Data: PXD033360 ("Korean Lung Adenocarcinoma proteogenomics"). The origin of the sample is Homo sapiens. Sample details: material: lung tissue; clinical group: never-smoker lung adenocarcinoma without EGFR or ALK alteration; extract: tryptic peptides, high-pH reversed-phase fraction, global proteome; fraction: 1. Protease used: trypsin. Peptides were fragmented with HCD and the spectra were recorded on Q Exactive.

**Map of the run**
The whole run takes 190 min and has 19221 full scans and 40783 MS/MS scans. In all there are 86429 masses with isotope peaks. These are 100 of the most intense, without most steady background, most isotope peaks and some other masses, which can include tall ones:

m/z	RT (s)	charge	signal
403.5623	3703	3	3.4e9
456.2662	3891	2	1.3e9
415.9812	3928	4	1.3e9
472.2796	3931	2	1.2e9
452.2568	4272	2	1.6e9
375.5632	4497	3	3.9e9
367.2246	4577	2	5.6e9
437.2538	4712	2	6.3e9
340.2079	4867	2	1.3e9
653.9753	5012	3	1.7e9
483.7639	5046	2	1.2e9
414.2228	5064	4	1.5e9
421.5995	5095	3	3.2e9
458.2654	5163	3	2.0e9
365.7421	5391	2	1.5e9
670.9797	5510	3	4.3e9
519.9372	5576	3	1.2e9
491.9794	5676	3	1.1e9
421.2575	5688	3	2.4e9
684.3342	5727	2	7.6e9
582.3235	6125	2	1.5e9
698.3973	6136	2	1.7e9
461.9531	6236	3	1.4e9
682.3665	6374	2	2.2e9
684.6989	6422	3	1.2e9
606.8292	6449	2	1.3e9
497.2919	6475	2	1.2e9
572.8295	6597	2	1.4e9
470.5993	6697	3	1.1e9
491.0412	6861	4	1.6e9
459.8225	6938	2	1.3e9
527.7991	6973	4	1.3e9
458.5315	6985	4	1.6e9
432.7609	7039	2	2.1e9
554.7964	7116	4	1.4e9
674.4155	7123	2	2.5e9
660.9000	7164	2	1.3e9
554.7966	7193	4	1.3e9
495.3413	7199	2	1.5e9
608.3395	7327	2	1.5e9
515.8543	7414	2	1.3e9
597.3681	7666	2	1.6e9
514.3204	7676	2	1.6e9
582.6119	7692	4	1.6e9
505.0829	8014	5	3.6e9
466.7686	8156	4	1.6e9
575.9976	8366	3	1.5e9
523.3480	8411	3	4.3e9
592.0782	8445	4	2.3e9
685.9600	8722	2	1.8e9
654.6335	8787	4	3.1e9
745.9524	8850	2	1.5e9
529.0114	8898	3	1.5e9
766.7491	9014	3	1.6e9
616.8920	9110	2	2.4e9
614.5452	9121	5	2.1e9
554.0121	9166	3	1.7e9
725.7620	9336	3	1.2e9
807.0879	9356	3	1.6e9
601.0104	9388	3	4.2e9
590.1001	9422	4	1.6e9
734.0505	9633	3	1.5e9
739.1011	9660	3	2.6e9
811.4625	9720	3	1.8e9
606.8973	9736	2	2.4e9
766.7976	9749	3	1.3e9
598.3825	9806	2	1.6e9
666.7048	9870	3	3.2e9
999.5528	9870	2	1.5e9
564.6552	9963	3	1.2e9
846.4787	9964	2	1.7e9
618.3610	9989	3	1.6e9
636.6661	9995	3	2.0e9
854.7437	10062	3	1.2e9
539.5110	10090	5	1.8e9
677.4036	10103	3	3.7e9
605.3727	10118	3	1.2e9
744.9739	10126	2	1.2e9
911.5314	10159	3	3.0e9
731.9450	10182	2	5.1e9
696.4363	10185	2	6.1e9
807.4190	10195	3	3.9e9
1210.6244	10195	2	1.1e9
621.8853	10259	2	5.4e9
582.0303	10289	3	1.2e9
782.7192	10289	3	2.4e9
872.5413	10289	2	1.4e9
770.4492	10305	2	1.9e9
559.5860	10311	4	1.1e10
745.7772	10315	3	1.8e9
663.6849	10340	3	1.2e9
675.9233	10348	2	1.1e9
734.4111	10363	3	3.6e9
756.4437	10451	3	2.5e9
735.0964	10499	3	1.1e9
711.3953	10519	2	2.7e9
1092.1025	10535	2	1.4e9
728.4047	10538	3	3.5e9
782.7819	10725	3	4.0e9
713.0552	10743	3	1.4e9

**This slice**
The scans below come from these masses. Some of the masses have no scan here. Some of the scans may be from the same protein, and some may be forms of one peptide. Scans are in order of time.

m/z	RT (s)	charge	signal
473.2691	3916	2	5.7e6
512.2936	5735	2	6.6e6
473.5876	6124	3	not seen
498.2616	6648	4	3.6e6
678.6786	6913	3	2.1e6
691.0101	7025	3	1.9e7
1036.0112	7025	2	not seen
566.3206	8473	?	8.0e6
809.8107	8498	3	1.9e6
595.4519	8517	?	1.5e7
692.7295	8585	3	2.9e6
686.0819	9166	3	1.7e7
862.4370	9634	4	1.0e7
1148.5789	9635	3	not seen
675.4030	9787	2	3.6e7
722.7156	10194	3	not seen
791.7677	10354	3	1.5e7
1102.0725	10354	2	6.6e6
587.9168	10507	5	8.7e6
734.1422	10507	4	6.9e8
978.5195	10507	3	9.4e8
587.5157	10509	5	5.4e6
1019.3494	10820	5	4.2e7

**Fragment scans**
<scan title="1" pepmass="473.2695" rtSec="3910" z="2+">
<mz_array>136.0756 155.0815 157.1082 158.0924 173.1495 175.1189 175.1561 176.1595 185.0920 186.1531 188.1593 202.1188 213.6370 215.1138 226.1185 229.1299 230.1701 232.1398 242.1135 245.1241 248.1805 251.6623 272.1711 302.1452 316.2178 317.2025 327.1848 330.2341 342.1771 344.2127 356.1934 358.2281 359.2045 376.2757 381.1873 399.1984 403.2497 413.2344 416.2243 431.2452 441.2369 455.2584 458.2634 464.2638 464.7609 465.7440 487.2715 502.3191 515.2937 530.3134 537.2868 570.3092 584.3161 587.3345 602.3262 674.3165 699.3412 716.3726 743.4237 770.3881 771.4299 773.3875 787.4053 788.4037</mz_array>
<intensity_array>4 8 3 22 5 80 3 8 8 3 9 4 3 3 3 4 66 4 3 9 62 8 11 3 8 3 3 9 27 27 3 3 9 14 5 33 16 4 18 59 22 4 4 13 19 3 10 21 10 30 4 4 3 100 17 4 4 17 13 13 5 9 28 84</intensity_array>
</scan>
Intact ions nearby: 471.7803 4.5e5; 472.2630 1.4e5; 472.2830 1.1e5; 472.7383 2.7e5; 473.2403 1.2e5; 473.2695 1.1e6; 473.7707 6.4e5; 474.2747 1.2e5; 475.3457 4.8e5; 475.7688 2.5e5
Ranked matches:
1. (tmt)-NSVGPSR (prob. 98%)
From: DnaJ homolog subfamily B member 4 (DNAJB4, Q9UDY4)
Annotation:
155.0815  int. GP
157.1082  y1-H2O
158.0924  y1-NH3
175.1189  y1
185.0920  int. PS
230.1701  whole tag
242.1135  int. GPS
245.1241  y2-NH3
316.2178  a1
342.1771  y3-NH3
344.2127  b1
359.2045  y3
399.1984  y4-NH3
403.2497  a2
413.2344  b2-H2O
416.2243  y4
431.2452  b2
464.2638  prec-H2O++
464.7609  prec-NH3++
502.3191  a3
515.2937  y5
530.3134  b3
570.3092  b4-NH3
584.3161  y6-H2O
587.3345  b4
602.3262  y6

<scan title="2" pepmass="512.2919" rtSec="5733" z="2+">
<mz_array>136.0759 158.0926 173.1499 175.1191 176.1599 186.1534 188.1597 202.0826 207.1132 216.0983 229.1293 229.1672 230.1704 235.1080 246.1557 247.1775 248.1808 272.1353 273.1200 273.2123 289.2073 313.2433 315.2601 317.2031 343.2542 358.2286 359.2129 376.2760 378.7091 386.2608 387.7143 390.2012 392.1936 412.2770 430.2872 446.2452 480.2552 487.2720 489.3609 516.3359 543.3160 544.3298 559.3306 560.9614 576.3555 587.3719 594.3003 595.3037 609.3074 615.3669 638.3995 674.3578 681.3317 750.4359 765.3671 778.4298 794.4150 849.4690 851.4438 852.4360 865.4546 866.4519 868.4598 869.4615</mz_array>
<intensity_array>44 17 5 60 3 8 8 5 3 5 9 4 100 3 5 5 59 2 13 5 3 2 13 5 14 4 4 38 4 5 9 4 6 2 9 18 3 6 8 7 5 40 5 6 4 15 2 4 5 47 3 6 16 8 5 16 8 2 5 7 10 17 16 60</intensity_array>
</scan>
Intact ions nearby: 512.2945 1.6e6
Ranked matches:
1. (tmt)-LSNAYAR (prob. 90%)
2. (tmt)-ISNAYAR (prob. 10%)
From: Chloride intracellular channel protein 1 (CLIC1, O00299) (or a close relative)
Annotation, taking the likeliest candidate:
136.0759  imm. Y
158.0926  y1-NH3
175.1191  y1
229.1293  y2-NH3
230.1704  whole tag
246.1557  y2
273.1200  int. SNA
315.2601  a1
343.2542  b1
392.1936  y3-NH3
412.2770  b2-H2O
430.2872  b2
480.2552  y4
516.3359  a3
544.3298  b3
587.3719  a4
594.3003  y5
615.3669  b4
681.3317  y6
750.4359  a5
778.4298  b5
849.4690  b6

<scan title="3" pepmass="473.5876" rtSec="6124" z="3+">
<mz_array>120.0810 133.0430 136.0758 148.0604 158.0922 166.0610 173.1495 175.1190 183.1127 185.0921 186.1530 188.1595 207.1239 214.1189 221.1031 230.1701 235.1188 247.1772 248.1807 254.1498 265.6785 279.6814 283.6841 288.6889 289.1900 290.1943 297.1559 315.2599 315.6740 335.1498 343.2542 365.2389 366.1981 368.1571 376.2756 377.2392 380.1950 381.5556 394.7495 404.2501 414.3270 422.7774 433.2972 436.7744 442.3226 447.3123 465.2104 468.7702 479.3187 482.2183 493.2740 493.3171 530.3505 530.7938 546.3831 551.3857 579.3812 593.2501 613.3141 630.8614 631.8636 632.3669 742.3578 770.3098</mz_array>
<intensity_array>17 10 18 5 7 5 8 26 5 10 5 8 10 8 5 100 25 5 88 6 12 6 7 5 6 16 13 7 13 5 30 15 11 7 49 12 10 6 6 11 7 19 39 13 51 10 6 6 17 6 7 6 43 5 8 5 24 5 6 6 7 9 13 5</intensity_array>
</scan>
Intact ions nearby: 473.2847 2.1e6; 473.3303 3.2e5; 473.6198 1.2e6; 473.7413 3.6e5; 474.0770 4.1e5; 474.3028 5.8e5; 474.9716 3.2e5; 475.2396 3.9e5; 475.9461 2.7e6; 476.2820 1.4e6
Ranked matches:
1. (tmt)-LVHVEEPHTE (prob. 98%)
From: Alpha-2-macroglobulin (A2M, P01023)
Annotation:
148.0604  y1
230.1701  whole tag
290.1943  b3++
315.2599  a1
343.2542  b1
368.1571  y3-H2O
404.2501  b5++
414.3270  a2
442.3226  b2
465.2104  y4-H2O
468.7702  b6++
551.3857  a3
579.3812  b3

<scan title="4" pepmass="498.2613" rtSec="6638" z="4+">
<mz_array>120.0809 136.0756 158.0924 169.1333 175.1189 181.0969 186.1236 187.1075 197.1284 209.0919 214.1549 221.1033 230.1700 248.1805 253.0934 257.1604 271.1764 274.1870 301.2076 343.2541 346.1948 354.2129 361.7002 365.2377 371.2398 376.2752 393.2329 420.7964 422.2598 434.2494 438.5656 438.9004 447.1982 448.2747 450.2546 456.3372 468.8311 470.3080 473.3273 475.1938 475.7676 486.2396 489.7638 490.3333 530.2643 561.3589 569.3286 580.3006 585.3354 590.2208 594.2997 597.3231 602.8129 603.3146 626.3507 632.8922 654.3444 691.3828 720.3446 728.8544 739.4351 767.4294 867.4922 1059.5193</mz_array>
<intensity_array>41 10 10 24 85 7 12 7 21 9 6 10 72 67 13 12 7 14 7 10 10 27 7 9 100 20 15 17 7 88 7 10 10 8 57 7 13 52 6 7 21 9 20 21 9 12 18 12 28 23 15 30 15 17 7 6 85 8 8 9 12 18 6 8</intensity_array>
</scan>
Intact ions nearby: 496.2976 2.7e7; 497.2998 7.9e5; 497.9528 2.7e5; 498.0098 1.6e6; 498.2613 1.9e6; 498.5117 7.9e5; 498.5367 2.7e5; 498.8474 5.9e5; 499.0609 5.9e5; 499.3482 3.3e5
Ranked matches:
1. (tmt)-YGFGLM(ox)QPEHDVPVR (prob. 90%)
From: Prostacyclin synthase (PTGIS, Q16647)
Annotation:
120.0809  imm. F
136.0756  imm. Y
158.0924  y1-NH3
169.1333  int. VP-CO
175.1189  y1
186.1236  y3++
197.1284  int. VP
230.1700  whole tag
253.0934  int. HD
257.1604  y2-NH3
274.1870  y2
354.2129  y3-NH3
361.7002  y6++
365.2377  a1
371.2398  y3
393.2329  b1
422.2598  a2
450.2546  b2
470.3080  y4
486.2396  int. LM(ox)QP
530.2643  y9-NH3++
569.3286  a3
585.3354  y5
597.3231  b3
626.3507  a4
654.3444  b4
739.4351  a5
767.4294  b5
1059.5193  y9-NH3

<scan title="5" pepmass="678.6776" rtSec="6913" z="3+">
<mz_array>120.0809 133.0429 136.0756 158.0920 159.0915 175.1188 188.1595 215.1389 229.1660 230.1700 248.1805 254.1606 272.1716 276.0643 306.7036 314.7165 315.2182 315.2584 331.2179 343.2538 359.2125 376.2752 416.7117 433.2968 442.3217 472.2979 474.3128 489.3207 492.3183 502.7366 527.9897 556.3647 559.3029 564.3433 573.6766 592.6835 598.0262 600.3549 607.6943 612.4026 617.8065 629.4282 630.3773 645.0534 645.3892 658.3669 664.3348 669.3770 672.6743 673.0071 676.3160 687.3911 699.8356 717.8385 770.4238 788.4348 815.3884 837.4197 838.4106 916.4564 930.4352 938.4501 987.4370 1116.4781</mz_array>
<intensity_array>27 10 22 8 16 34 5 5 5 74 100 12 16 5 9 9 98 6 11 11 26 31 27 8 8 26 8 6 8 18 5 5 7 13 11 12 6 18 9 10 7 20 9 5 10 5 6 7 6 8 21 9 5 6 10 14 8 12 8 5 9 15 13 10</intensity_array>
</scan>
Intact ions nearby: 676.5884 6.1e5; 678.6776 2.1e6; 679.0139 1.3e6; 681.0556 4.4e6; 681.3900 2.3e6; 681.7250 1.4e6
Ranked matches:
1. (tmt)-EIQSTLEGDRGSGNWR (prob. 99%)
From: LLGL scribble cell polarity complex component 2 (LLGL2, Q6P1M3)
Annotation:
158.0920  y1-NH3
159.0915  imm. W
175.1188  y1
230.1700  whole tag
331.2179  a1
359.2125  b1
416.7117  y7++
472.2979  b2
502.7366  y9++
600.3549  b3
669.3770  b4-H2O
672.6743  prec-H2O+++
673.0071  prec-NH3+++
676.3160  y6
687.3911  b4
717.8385  y13++
770.4238  b5-H2O
788.4348  b5
815.3884  y7-NH3
837.4197  b14++
838.4106  y15++
987.4370  y9-NH3
1116.4781  y10-NH3

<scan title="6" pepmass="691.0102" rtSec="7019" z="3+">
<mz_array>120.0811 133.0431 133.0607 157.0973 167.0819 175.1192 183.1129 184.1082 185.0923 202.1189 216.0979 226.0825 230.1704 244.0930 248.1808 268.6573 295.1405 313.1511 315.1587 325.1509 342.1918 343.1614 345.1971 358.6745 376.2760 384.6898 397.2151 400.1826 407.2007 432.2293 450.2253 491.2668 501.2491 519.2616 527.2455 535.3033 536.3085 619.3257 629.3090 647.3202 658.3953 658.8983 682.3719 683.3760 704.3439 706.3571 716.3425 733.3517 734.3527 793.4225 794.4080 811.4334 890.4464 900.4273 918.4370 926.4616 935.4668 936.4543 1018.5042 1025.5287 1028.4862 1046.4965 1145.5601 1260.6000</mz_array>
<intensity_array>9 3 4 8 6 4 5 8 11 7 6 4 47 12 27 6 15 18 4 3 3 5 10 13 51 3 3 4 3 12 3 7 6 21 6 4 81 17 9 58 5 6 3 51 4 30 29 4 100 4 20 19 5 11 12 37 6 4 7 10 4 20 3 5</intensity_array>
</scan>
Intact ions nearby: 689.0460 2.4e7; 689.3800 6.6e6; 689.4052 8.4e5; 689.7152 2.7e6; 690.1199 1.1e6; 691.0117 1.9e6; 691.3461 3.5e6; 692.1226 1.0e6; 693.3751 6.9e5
Ranked matches:
1. (tmt)-DSSQSPSQVDQFC(cam)K(tmt) (prob. 99%)
From: Ras-related protein Rab-32 (RAB32, Q13637)
Annotation:
120.0811  imm. F
133.0431  imm. C(cam)
157.0973  int. SP-CO
167.0819  int. SP-H2O
185.0923  int. SP
216.0979  int. SQ
230.1704  whole tag
244.0930  int. DQ
268.6573  y2++
295.1405  int. QSP-H2O
313.1511  int. QSP
342.1918  y3++
343.1614  int. QVD
345.1971  b1
376.2760  y1
400.1826  int. SQSP
432.2293  b2
491.2668  a3
501.2491  b3-H2O
519.2616  b3
527.2455  int. PSQVD
536.3085  y2
619.3257  a4
629.3090  b4-H2O
647.3202  b4
683.3760  y3
704.3439  y10-NH3++
706.3571  a5
716.3425  b5-H2O
734.3527  b5
793.4225  y4-H2O
794.4080  y4-NH3
811.4334  y4
890.4464  a7
900.4273  b7-H2O
918.4370  b7
926.4616  y5
1018.5042  a8
1025.5287  y6
1028.4862  b8-H2O
1046.4965  b8
1145.5601  b9
1260.6000  b10

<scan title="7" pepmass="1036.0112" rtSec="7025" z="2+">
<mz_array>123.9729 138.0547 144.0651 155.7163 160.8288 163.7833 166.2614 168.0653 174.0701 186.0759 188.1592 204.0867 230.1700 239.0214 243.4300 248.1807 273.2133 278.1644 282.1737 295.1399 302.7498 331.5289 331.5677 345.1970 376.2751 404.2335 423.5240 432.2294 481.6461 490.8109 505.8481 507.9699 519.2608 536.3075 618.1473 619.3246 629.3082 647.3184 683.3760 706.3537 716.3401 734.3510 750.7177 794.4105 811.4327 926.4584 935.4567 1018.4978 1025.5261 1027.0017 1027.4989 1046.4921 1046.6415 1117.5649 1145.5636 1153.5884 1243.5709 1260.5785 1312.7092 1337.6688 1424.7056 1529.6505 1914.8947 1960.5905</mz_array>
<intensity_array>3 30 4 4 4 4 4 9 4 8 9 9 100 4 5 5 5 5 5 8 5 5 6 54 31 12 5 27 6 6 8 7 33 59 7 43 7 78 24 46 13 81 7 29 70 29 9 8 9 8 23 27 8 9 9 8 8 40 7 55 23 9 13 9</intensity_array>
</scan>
Same neutral mass as scan 6, in a different charge state and at about the same time. The peaks in common include scan 6's b9, b10, y1, y2, y3, y4, y5 and y6.
Ranked matches:
1. (tmt)-DSSQSPSQVDQFC(cam)K(tmt) (prob. 99%)
From: Ras-related protein Rab-32 (RAB32, Q13637)
Annotation:
230.1700  whole tag
345.1970  b1
376.2751  y1
404.2335  a2
432.2294  b2
519.2608  b3
536.3075  y2
619.3246  a4
629.3082  b4-H2O
647.3184  b4
683.3760  y3
706.3537  a5
716.3401  b5-H2O
734.3510  b5
794.4105  y4-NH3
811.4327  y4
926.4584  y5
1018.4978  a8
1025.5261  y6
1027.0017  prec-H2O++
1027.4989  prec-NH3++
1046.4921  b8
1117.5649  a9
1145.5636  b9
1153.5884  y7
1243.5709  b10-NH3
1260.5785  b10
1337.6688  y9
1424.7056  y10

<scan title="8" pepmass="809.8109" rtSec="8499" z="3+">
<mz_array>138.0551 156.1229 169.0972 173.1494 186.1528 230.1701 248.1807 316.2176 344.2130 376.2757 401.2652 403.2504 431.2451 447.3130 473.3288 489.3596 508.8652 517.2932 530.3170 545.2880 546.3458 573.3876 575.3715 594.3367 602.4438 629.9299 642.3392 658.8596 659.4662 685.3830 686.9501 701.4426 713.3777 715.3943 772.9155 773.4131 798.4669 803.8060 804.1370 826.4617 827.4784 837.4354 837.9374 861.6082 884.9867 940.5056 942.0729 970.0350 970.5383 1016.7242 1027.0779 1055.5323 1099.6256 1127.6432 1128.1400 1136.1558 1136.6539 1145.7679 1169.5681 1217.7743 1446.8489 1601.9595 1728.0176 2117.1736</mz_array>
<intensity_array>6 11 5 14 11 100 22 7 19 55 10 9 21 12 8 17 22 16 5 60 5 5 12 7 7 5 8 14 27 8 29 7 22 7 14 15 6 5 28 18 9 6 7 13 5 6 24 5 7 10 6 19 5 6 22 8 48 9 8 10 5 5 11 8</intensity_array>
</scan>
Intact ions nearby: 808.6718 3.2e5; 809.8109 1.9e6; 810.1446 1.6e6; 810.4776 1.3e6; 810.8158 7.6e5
Ranked matches:
1. (tmt)-NSNPALNDNLEK(tmt)GLLK(tmt) (prob. 99%)
From: Chloride intracellular channel protein 1 (CLIC1, O00299)
Annotation:
169.0972  int. PA
230.1701  whole tag
316.2176  a1
344.2130  b1
376.2757  y1
403.2504  a2
431.2451  b2
489.3596  y2
508.8652  y5++
517.2932  a3
545.2880  b3
573.3876  y6++
602.4438  y3
629.9299  y7++
642.3392  b4
659.4662  y4
685.3830  a5
686.9501  y8++
713.3777  b5
798.4669  a6
803.8060  prec-H2O+++
804.1370  prec-NH3+++
826.4617  b6
884.9867  b12++
940.5056  b7
942.0729  y13++
970.0350  b14++
970.5383  b14++ 13C
1016.7242  y5
1055.5323  b8
1145.7679  y6
1169.5681  b9
1601.9595  y10

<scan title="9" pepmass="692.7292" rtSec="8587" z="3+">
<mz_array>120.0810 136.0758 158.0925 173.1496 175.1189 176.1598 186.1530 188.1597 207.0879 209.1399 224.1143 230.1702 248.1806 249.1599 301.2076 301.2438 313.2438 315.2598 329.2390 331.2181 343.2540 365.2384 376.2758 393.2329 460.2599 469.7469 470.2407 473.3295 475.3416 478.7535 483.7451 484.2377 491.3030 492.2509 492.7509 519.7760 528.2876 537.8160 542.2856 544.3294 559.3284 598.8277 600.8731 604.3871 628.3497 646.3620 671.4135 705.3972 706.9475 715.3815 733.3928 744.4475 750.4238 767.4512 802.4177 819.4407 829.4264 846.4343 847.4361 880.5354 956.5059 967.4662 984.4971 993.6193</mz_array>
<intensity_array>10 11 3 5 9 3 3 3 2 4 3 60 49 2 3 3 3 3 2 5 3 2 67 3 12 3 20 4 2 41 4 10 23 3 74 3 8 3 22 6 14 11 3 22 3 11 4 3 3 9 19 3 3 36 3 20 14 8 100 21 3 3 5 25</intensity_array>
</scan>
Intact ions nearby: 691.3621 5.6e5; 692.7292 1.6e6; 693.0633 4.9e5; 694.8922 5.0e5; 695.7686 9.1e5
Ranked matches:
1. (tmt)-TEVSSNHVLIYLDK(tmt) (prob. 99%)
From: Alpha-2-macroglobulin (A2M, P01023)
Annotation:
136.0758  imm. Y
230.1702  whole tag
331.2181  b1
376.2758  y1
460.2599  b2
483.7451  b7-H2O++
484.2377  b7-NH3++
491.3030  y2
492.7509  b7++
542.2856  b8++
559.3284  b3
598.8277  b9++
604.3871  y3
628.3497  b4-H2O
646.3620  b4
705.3972  a5
715.3815  b5-H2O
733.3928  b5
750.4238  y4-NH3
767.4512  y4
819.4407  a6
829.4264  b6-H2O
847.4361  b6
880.5354  y5
956.5059  a7
967.4662  b7-NH3
984.4971  b7
993.6193  y6

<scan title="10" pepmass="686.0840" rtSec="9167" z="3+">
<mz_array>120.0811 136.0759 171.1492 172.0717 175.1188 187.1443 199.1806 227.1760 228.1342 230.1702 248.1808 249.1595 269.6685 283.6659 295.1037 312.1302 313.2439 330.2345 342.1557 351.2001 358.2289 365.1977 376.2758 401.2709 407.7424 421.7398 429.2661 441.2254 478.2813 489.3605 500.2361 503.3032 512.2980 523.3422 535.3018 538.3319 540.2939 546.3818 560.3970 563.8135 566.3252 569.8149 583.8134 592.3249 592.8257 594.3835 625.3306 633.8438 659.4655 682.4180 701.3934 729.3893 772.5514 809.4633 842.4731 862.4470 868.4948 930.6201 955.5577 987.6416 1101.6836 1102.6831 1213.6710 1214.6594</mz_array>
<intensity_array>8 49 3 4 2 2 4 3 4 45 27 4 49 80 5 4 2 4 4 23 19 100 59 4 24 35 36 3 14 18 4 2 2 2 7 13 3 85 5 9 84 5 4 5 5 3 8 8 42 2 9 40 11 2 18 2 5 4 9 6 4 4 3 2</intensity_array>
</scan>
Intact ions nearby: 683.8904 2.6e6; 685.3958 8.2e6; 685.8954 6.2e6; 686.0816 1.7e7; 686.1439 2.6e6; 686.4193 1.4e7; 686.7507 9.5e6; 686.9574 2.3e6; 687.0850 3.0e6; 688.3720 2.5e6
Ranked matches:
1. (tmt)-QAHYILNGGTLLGLK(tmt) (prob. 99%)
From: Alpha-2-macroglobulin (A2M, P01023)
Annotation:
136.0759  imm. Y
172.0717  int. NG
199.1806  int. IL-CO
227.1760  int. IL
228.1342  int. LN
230.1702  whole tag
283.6659  b3++
330.2345  y4++
358.2289  b1
365.1977  b4++
376.2758  y1
401.2709  a2
421.7398  b5++
429.2661  b2
478.2813  b6++
489.3605  y2
535.3018  b7++
538.3319  a3
546.3818  y3
563.8135  b8++
566.3252  b3
583.8134  b9-NH3++
592.3249  b9++
592.8257  b9++ 13C
633.8438  b10-H2O++
659.4655  y4
701.3934  a4
729.3893  b4
772.5514  y5
842.4731  b5
930.6201  y7
955.5577  b6
987.6416  y8
1101.6836  y9
1102.6831  y9 13C

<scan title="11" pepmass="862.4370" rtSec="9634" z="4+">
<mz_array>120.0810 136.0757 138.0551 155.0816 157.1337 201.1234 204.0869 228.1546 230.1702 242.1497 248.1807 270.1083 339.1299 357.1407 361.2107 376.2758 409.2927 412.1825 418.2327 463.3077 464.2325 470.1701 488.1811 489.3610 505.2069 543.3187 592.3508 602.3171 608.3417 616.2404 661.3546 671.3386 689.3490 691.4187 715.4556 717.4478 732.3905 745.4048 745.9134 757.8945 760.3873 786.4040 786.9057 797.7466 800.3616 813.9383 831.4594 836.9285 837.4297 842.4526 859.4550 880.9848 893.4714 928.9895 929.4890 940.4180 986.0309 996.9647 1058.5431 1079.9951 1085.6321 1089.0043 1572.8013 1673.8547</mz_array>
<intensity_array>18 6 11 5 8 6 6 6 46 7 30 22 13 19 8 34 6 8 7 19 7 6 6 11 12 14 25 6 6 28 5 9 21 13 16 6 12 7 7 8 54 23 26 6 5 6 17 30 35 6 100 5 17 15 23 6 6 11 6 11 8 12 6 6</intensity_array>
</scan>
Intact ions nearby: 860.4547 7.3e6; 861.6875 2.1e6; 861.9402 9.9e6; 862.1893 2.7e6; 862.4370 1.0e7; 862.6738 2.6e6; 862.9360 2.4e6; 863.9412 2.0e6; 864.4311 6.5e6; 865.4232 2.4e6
Ranked matches:
1. (tmt)-MGPSSAVPGDSMQ(deam)LAITGGNEEGFFTTRK(tmt) via the M+2 peak (prob. 45%)
2. (tmt)-MGPSSAVPGDSMQLAITGGNEEGFFTTRK(tmt) via the M+3 peak (prob. 40%)
From: Isoform C of Fibulin-1 (FBLN1, P23142-4)
Annotation, taking the likeliest candidate:
120.0810  imm. F
230.1702  whole tag
270.1083  int. PGD
357.1407  int. PGDS
361.2107  b1
376.2758  y1
418.2327  b2
488.1811  int. PGDSM
543.3187  y7++
602.3171  b4
661.3546  a5
671.3386  b5-H2O
689.3490  b5
717.4478  y4-NH3
732.3905  a6
757.8945  y11++
760.3873  b6
786.4040  y12++
786.9057  y12++ 13C
831.4594  a7
836.9285  y13++
837.4297  y13++ 13C
859.4550  b7
893.4714  y14++
928.9895  y15++
929.4890  y15++ 13C
1085.6321  y7

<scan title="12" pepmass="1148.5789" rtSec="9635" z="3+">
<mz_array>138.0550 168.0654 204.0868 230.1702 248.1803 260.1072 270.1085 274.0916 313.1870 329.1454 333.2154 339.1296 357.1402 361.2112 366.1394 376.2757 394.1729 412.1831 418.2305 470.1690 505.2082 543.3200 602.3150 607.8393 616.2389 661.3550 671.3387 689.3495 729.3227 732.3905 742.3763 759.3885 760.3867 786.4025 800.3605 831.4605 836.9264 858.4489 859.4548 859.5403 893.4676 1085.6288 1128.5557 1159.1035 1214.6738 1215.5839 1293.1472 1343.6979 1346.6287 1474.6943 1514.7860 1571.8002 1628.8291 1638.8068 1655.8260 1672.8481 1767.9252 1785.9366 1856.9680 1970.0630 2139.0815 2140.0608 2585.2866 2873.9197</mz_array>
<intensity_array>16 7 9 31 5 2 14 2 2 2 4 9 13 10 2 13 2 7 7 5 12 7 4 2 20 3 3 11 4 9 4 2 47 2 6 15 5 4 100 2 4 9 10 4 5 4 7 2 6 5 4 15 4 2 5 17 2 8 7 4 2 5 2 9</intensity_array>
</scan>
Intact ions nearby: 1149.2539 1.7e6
Ranked matches:
1. (tmt)-MGPSSAVPGDSMQLAITGGNEEGFFTTRK(tmt) (prob. 99%)
From: Isoform C of Fibulin-1 (FBLN1, P23142-4)
Annotation:
230.1702  whole tag
260.1072  int. MQ
270.1085  int. PGD
313.1870  int. QLA
329.1454  int. GPSS
333.2154  a1
357.1402  int. PGDS
361.2112  b1
376.2757  y1
418.2305  b2
543.3200  y7++
602.3150  b4
607.8393  y8++
616.2389  int. PGDSMQ
661.3550  a5
671.3387  b5-H2O
689.3495  b5
732.3905  a6
742.3763  b6-H2O
760.3867  b6
786.4025  y12++
831.4605  a7
836.9264  y13++
859.4548  b7
893.4676  y14++
1085.6288  y7
1128.5557  b10
1214.6738  y8
1215.5839  b11
1293.1472  y22++
1346.6287  b12
1474.6943  b13
1514.7860  y11
1571.8002  y12
1655.8260  y13-NH3
1672.8481  y13
1767.9252  y14-H2O
1785.9366  y14
1856.9680  y15
1970.0630  y16
2585.2866  y22

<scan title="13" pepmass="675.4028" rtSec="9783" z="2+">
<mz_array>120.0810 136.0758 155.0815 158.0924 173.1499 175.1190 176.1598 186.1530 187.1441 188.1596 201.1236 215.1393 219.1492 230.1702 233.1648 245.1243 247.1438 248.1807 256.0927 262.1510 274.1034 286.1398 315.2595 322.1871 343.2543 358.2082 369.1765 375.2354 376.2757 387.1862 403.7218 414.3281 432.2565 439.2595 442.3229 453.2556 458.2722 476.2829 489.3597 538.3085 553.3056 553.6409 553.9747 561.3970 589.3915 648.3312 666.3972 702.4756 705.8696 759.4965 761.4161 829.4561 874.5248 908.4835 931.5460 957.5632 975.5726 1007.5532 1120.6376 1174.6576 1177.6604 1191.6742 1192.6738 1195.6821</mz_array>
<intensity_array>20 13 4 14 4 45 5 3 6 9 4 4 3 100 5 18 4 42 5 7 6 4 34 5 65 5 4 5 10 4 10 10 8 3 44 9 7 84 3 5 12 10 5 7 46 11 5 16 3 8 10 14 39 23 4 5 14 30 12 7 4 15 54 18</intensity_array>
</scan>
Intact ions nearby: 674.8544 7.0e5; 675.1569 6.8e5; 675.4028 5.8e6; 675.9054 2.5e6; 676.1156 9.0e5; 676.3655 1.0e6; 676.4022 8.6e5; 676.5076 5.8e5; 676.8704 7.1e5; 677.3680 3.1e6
Ranked matches:
1. (tmt)-LVFIGDTLSR (prob. 99%)
From: Breast cancer anti-estrogen resistance protein 1 (BCAR1, P56945)
Annotation:
120.0810  imm. F
158.0924  y1-NH3
175.1190  y1
187.1441  int. TL-CO
201.1236  int. LS
215.1393  int. TL
219.1492  int. VF-CO
230.1702  whole tag
245.1243  y2-NH3
247.1438  int. VF
256.0927  int. GDT-H2O
262.1510  y2
274.1034  int. GDT
286.1398  int. IGD
315.2595  a1
343.2543  b1
358.2082  y3-NH3
375.2354  y3
387.1862  int. IGDT
414.3281  a2
442.3229  b2
458.2722  y4-H2O
476.2829  y4
561.3970  a3
589.3915  b3
648.3312  y6
666.3972  prec-H2O++
702.4756  b4
759.4965  b5
761.4161  y7
874.5248  b6
908.4835  y8
957.5632  b7-H2O
975.5726  b7
1007.5532  y9

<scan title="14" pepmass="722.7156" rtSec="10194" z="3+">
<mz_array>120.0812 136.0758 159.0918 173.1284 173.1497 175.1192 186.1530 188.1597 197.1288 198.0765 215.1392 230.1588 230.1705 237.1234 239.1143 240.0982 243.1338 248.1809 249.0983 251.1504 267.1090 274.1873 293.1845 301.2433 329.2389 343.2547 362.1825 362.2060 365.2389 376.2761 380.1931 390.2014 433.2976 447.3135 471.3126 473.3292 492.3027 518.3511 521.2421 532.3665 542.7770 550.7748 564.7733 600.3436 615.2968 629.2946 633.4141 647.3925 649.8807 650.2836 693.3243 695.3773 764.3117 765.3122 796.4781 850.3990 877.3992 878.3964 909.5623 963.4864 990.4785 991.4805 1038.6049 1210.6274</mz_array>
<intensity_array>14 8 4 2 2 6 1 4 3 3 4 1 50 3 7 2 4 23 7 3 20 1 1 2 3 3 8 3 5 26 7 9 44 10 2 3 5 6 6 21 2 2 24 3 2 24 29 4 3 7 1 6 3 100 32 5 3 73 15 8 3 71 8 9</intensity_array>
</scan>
Ranked matches:
1. (tmt)-C(cam)MEDLIHEIYTVGK(tmt) (prob. 99%)
From: Large ribosomal subunit protein uL30 (RPL7, P18124)
Annotation:
136.0758  imm. Y
215.1392  int. EI-CO
230.1705  whole tag
239.1143  int. HE-CO
243.1338  int. EI
249.0983  int. HE-H2O
251.1504  int. IH
267.1090  int. HE
362.1825  int. IHE-H2O
362.2060  a1
376.2761  y1
380.1931  int. IHE
390.2014  b1
433.2976  y2
521.2421  b2
532.3665  y3
564.7733  b7++
629.2946  b8++
633.4141  y4
650.2836  b3
765.3122  b4
796.4781  y5
850.3990  a5
878.3964  b5
909.5623  y6
963.4864  a6
991.4805  b6
1038.6049  y7

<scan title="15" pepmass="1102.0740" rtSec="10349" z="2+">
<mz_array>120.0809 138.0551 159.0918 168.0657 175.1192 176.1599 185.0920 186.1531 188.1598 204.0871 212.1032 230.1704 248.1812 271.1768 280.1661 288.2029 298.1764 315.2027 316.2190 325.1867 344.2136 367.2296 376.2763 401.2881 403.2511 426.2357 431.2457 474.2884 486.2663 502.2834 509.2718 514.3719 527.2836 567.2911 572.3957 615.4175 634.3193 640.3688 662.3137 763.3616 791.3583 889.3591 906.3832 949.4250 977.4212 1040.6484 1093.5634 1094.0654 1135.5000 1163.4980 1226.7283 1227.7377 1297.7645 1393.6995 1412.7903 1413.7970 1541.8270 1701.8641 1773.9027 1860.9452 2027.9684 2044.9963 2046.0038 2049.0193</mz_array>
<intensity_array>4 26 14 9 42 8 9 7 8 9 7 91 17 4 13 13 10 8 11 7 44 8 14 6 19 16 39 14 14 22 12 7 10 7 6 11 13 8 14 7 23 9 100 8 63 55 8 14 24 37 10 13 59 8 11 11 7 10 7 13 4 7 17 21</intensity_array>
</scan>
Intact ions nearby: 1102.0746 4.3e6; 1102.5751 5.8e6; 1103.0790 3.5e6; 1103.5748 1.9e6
Ranked matches:
1. (tmt)-NSAC(cam)EDAWPSLQTLILR (prob. 99%)
From: Toll-like receptor 2 (TLR2, O60603)
Annotation:
159.0918  imm. W
175.1192  y1
185.0920  int. PS
230.1704  whole tag
271.1768  y2-NH3
280.1661  int. PSL-H2O
288.2029  y2
298.1764  int. PSL
316.2190  a1
344.2136  b1
401.2881  y3
403.2511  a2
426.2357  int. PSLQ
431.2457  b2
474.2884  a3
502.2834  b3
514.3719  y4
527.2836  int. PSLQT
615.4175  y5
634.3193  a4
640.3688  int. PSLQTL
662.3137  b4
763.3616  a5
791.3583  b5
889.3591  b6-NH3
906.3832  b6
949.4250  a7
977.4212  b7
1040.6484  y9
1093.5634  prec-NH3++
1094.0654  prec-NH3++ 13C
1135.5000  a8
1163.4980  b8
1226.7283  y10
1227.7377  y10 13C
1297.7645  y11
1412.7903  y12
1413.7970  y12 13C
1541.8270  y13
1701.8641  y14

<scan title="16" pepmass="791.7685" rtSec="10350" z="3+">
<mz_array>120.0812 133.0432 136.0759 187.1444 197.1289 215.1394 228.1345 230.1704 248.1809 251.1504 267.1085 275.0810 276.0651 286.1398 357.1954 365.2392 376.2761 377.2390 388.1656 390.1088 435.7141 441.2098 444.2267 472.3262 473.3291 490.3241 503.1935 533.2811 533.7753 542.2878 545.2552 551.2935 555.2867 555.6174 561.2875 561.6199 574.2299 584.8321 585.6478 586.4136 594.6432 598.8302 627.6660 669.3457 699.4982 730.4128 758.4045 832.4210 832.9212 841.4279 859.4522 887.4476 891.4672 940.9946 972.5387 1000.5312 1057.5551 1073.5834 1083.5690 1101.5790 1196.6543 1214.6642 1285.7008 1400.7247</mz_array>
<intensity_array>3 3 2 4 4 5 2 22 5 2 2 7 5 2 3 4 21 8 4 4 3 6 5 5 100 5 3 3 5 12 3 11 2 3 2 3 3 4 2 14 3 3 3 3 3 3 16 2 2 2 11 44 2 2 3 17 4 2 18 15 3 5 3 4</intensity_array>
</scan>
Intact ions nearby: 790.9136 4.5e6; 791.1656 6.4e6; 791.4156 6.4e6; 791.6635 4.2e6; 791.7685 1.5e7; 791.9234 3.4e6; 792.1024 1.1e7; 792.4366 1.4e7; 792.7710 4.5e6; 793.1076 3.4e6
Ranked matches:
1. (tmt)-FLD(-h2o)GNELTLADC(cam)NLLPK(tmt) (prob. 85%)
From: Chloride intracellular channel protein 1 (CLIC1, O00299)
Annotation:
120.0812  imm. F
133.0432  imm. C(cam)
187.1444  int. LT-CO
197.1289  int. LT-H2O
215.1394  int. LT
228.1345  int. NL
230.1704  whole tag
275.0810  int. C(cam)N
276.0651  int. DC(cam)
376.2761  y1
377.2390  b1
388.1656  int. C(cam)NL
390.1088  int. DC(cam)N
473.3291  y2
490.3241  b2
503.1935  int. DC(cam)NL
586.4136  y3
699.4982  y4
730.4128  a5
758.4045  b5
859.4522  a6
887.4476  b6
972.5387  a7
1000.5312  b7
1073.5834  a8
1083.5690  b8-H2O
1101.5790  b8
1196.6543  b9-H2O
1214.6642  b9
1285.7008  b10
1400.7247  b11

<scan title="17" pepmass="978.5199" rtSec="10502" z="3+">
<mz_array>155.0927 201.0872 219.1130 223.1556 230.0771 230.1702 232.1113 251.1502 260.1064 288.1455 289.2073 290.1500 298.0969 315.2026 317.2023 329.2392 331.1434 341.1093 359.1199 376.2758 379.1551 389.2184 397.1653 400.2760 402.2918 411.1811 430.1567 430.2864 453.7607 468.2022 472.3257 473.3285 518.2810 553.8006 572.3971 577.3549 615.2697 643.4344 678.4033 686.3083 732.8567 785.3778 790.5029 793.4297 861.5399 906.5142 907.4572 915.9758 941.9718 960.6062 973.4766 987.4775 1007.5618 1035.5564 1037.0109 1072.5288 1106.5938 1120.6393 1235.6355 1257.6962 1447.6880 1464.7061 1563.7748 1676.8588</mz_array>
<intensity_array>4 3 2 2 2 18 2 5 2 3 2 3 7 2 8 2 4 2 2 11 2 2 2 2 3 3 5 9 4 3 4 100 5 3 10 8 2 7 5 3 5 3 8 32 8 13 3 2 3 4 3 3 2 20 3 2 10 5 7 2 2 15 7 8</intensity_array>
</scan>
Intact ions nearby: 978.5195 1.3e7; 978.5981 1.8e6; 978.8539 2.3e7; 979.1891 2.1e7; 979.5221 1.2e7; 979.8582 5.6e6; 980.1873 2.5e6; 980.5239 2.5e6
Ranked matches:
1. (tmt)-SLFTDLEAENDVLHC(cam)VAFAVPK(tmt) (prob. 99%)
From: Alpha-2-macroglobulin (A2M, P01023)
Annotation:
201.0872  int. EA
219.1130  int. AF
223.1556  int. LH-CO
230.0771  int. ND
230.1702  whole tag
232.1113  int. C(cam)V-CO
251.1502  int. LH
260.1064  int. C(cam)V
289.2073  a1
290.1500  int. AFA
298.0969  int. HC(cam)
317.2023  b1
331.1434  int. C(cam)VA
341.1093  int. END-H2O
359.1199  int. END
376.2758  y1
389.2184  int. VAFA
397.1653  int. HC(cam)V
402.2918  a2
411.1811  int. LHC(cam)
430.1567  int. AEND
430.2864  b2
468.2022  int. HC(cam)VA
473.3285  y2
572.3971  y3
577.3549  b3
643.4344  y4
678.4033  b4
790.5029  y5
793.4297  b5
861.5399  y6
906.5142  b6
907.4572  b14++
960.6062  y7
987.4775  b15++
1007.5618  a7
1035.5564  b7
1037.0109  b16++
1072.5288  b17++
1106.5938  b8
1120.6393  y8
1235.6355  b9
1257.6962  y9
1447.6880  b11-NH3
1464.7061  b11
1563.7748  b12
1676.8588  b13

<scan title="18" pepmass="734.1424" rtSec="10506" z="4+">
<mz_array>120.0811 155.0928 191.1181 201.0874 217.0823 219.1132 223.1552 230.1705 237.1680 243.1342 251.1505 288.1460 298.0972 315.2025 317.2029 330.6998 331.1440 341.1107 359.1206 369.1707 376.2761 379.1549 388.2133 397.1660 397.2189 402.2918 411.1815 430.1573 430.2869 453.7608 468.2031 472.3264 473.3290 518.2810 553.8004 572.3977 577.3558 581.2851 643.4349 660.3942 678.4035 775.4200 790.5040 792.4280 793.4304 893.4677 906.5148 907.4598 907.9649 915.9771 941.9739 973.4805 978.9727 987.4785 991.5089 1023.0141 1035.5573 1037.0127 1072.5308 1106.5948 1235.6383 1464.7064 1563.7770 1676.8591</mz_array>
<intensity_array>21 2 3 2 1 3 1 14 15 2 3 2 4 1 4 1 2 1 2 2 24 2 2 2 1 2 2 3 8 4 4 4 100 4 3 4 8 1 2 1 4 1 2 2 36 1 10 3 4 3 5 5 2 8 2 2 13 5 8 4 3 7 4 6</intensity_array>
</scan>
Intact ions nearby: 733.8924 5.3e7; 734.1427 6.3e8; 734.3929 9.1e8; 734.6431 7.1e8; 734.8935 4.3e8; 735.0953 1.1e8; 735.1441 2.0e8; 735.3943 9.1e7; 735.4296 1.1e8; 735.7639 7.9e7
Same neutral mass as scan 17, at another charge and at about the same time. Shared peaks include scan 17's b15++, b16++, b17++, y1, y2, y3, y4 and y5.
Ranked matches:
1. (tmt)-SLFTDLEAENDVLHC(cam)VAFAVPK(tmt) (prob. 99%)
From: Alpha-2-macroglobulin (A2M, P01023)
Annotation:
120.0811  imm. F
191.1181  int. AF-CO
201.0874  int. EA
217.0823  int. TD
219.1132  int. AF
223.1552  int. LH-CO
230.1705  whole tag
237.1680  y2++
243.1342  int. LE
251.1505  int. LH
298.0972  int. HC(cam)
317.2029  b1
331.1440  int. C(cam)VA
341.1107  int. END-H2O
359.1206  int. END
376.2761  y1
397.1660  int. HC(cam)V
402.2918  a2
411.1815  int. LHC(cam)
430.1573  int. AEND
430.2869  b2
468.2031  int. HC(cam)VA
473.3290  y2
572.3977  y3
577.3558  b3
643.4349  y4
660.3942  b4-H2O
678.4035  b4
775.4200  b5-H2O
790.5040  y5
793.4304  b5
906.5148  b6
907.4598  b14++
907.9649  b14++ 13C
978.9727  b15-NH3++
987.4785  b15++
1035.5573  b7
1037.0127  b16++
1072.5308  b17++
1106.5948  b8
1235.6383  b9
1464.7064  b11
1563.7770  b12
1676.8591  b13

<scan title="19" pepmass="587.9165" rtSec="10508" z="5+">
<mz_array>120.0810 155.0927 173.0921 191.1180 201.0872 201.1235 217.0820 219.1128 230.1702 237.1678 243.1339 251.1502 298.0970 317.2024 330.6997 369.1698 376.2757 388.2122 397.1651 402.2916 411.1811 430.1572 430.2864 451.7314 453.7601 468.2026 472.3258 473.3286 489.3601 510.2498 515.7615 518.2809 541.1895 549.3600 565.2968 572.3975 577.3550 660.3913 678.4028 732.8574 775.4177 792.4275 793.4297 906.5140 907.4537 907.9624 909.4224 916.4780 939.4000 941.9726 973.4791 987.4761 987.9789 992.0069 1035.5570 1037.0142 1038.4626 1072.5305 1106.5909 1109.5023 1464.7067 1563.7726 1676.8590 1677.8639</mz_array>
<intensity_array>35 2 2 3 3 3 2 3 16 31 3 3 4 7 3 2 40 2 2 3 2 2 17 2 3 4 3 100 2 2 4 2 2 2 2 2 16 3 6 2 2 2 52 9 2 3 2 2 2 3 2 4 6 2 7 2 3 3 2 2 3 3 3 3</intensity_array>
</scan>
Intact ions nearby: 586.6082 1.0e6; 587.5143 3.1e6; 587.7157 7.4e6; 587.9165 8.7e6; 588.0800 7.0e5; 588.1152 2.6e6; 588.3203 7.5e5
Ranked matches:
1. (tmt)-SLFTDLEAENDVLHC(cam)VAFAVPK(tmt) via the M+2 peak (prob. 99%)
From: Alpha-2-macroglobulin (A2M, P01023)
Annotation:
120.0810  imm. F
173.0921  int. EA-CO
191.1180  int. AF-CO
201.0872  int. EA
217.0820  int. TD
219.1128  int. AF
230.1702  whole tag
237.1678  y2++
243.1339  int. LE
251.1502  int. LH
298.0970  int. HC(cam)
317.2024  b1
376.2757  y1
397.1651  int. HC(cam)V
402.2916  a2
411.1811  int. LHC(cam)
430.1572  int. AEND
430.2864  b2
468.2026  int. HC(cam)VA
473.3286  y2
510.2498  int. VLHC(cam)
549.3600  a3
572.3975  y3
577.3550  b3
660.3913  b4-H2O
678.4028  b4
775.4177  b5-H2O
793.4297  b5
906.5140  b6
987.4761  b15++
987.9789  b15++ 13C
1035.5570  b7
1037.0142  b16++
1072.5305  b17++
1106.5909  b8
1464.7067  b11
1563.7726  b12
1676.8590  b13
1677.8639  b13 13C

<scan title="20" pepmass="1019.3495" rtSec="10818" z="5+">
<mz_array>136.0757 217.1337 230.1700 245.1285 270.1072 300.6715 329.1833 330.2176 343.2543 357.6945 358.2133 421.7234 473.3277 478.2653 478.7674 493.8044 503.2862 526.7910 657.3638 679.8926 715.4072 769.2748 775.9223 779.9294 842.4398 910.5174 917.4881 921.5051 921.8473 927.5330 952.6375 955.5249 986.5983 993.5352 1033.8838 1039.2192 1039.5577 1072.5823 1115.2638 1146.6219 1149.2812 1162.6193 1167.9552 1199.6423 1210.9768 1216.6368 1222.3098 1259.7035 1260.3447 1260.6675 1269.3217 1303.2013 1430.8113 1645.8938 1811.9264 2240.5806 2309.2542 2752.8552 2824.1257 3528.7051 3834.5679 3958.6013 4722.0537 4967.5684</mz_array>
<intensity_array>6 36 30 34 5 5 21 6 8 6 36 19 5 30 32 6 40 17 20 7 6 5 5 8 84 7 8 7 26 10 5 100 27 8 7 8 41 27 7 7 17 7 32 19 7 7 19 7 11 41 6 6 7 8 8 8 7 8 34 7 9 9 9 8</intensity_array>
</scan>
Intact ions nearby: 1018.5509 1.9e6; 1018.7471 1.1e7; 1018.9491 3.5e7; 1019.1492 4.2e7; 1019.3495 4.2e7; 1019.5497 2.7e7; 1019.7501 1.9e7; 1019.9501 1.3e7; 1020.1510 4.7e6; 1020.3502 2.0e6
Ranked matches:
1. (tmt)-LC(cam)PGGQLPFLLYGTEVHTDTNK(tmt)IEEFLEAVLC(cam)PPRYPK(tmt) via the M+3 peak (prob. 90%)
2. (tmt)-LC(cam)PGGQLPFLLYGTEVHTDTN(deam)K(tmt)IEEFLEAVLC(cam)PPRYPK(tmt) via the M+2 peak (prob. 10%)
From: Chloride intracellular channel protein 1 (CLIC1, O00299)
Annotation, taking the likeliest candidate:
136.0757  imm. Y
217.1337  int. PF-CO
230.1700  whole tag
245.1285  int. PF
343.2543  b1
358.2133  int. LPF
473.3277  y2
493.8044  y6++
503.2862  b2
657.3638  b4
679.8926  y9++
715.4072  y10++
779.9294  y11++
842.4398  b6
921.5051  y19+++
921.8473  y19+++ 13C
927.5330  a7
955.5249  b7
986.5983  y6
993.5352  y21+++
1039.2192  y22+++
1039.5577  y22+++ 13C
1115.2638  y24+++
1146.6219  y7
1167.9552  y26+++
1199.6423  b9
1222.3098  y27+++
1259.7035  y8
1645.8938  b13

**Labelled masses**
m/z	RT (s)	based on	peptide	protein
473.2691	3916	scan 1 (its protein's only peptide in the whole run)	(tmt)-NSVGPSR	DNAJB4 (rests on one peptide)
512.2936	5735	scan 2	(tmt)-LSNAYAR	CLIC1 (or a close relative)
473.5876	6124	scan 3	(tmt)-LVHVEEPHTE	A2M
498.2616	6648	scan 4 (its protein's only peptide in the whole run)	(tmt)-YGFGLM(ox)QPEHDVPVR	PTGIS (rests on one peptide)
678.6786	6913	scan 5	(tmt)-EIQSTLEGDRGSGNWR	LLGL2
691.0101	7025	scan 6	(tmt)-DSSQSPSQVDQFC(cam)K(tmt)	RAB32
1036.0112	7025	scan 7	(tmt)-DSSQSPSQVDQFC(cam)K(tmt)	RAB32
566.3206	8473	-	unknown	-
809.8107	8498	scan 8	(tmt)-NSNPALNDNLEK(tmt)GLLK(tmt)	CLIC1
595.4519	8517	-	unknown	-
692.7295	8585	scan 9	(tmt)-TEVSSNHVLIYLDK(tmt)	A2M
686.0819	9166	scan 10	(tmt)-QAHYILNGGTLLGLK(tmt)	A2M
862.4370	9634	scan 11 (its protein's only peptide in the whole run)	(tmt)-MGPSSAVPGDSMQ(deam)LAITGGNEEGFFTTRK(tmt) via the M+2 peak (uncertain)	FBLN1 (rests on one peptide)
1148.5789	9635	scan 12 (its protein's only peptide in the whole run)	(tmt)-MGPSSAVPGDSMQLAITGGNEEGFFTTRK(tmt)	FBLN1 (rests on one peptide)
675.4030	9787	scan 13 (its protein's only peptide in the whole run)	(tmt)-LVFIGDTLSR	BCAR1 (rests on one peptide)
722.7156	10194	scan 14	(tmt)-C(cam)MEDLIHEIYTVGK(tmt)	RPL7
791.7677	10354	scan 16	(tmt)-FLD(-h2o)GNELTLADC(cam)NLLPK(tmt)	CLIC1
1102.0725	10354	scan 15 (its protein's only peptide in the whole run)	(tmt)-NSAC(cam)EDAWPSLQTLILR	TLR2 (rests on one peptide)
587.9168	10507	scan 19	(tmt)-SLFTDLEAENDVLHC(cam)VAFAVPK(tmt) via the M+2 peak	A2M
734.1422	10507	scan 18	(tmt)-SLFTDLEAENDVLHC(cam)VAFAVPK(tmt)	A2M
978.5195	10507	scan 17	(tmt)-SLFTDLEAENDVLHC(cam)VAFAVPK(tmt)	A2M
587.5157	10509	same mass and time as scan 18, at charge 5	(tmt)-SLFTDLEAENDVLHC(cam)VAFAVPK(tmt)	A2M
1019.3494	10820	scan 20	(tmt)-LC(cam)PGGQLPFLLYGTEVHTDTNK(tmt)IEEFLEAVLC(cam)PPRYPK(tmt) via the M+3 peak	CLIC1

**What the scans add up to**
- Scans 2, 8, 16 and 20: 4 peptides of Chloride intracellular channel protein 1 (CLIC1, O00299). These scans cover residues 58-95, 120-135, 167-183 and 210-216 of its 241 residues. 1 of the peptides could also come from a close relative.
- Scans 3, 9, 10, 17, 18 and 19: 4 peptides of Alpha-2-macroglobulin (A2M, P01023). These scans cover residues 72-93, 477-491, 720-729 and 1408-1421 of its 1474 residues.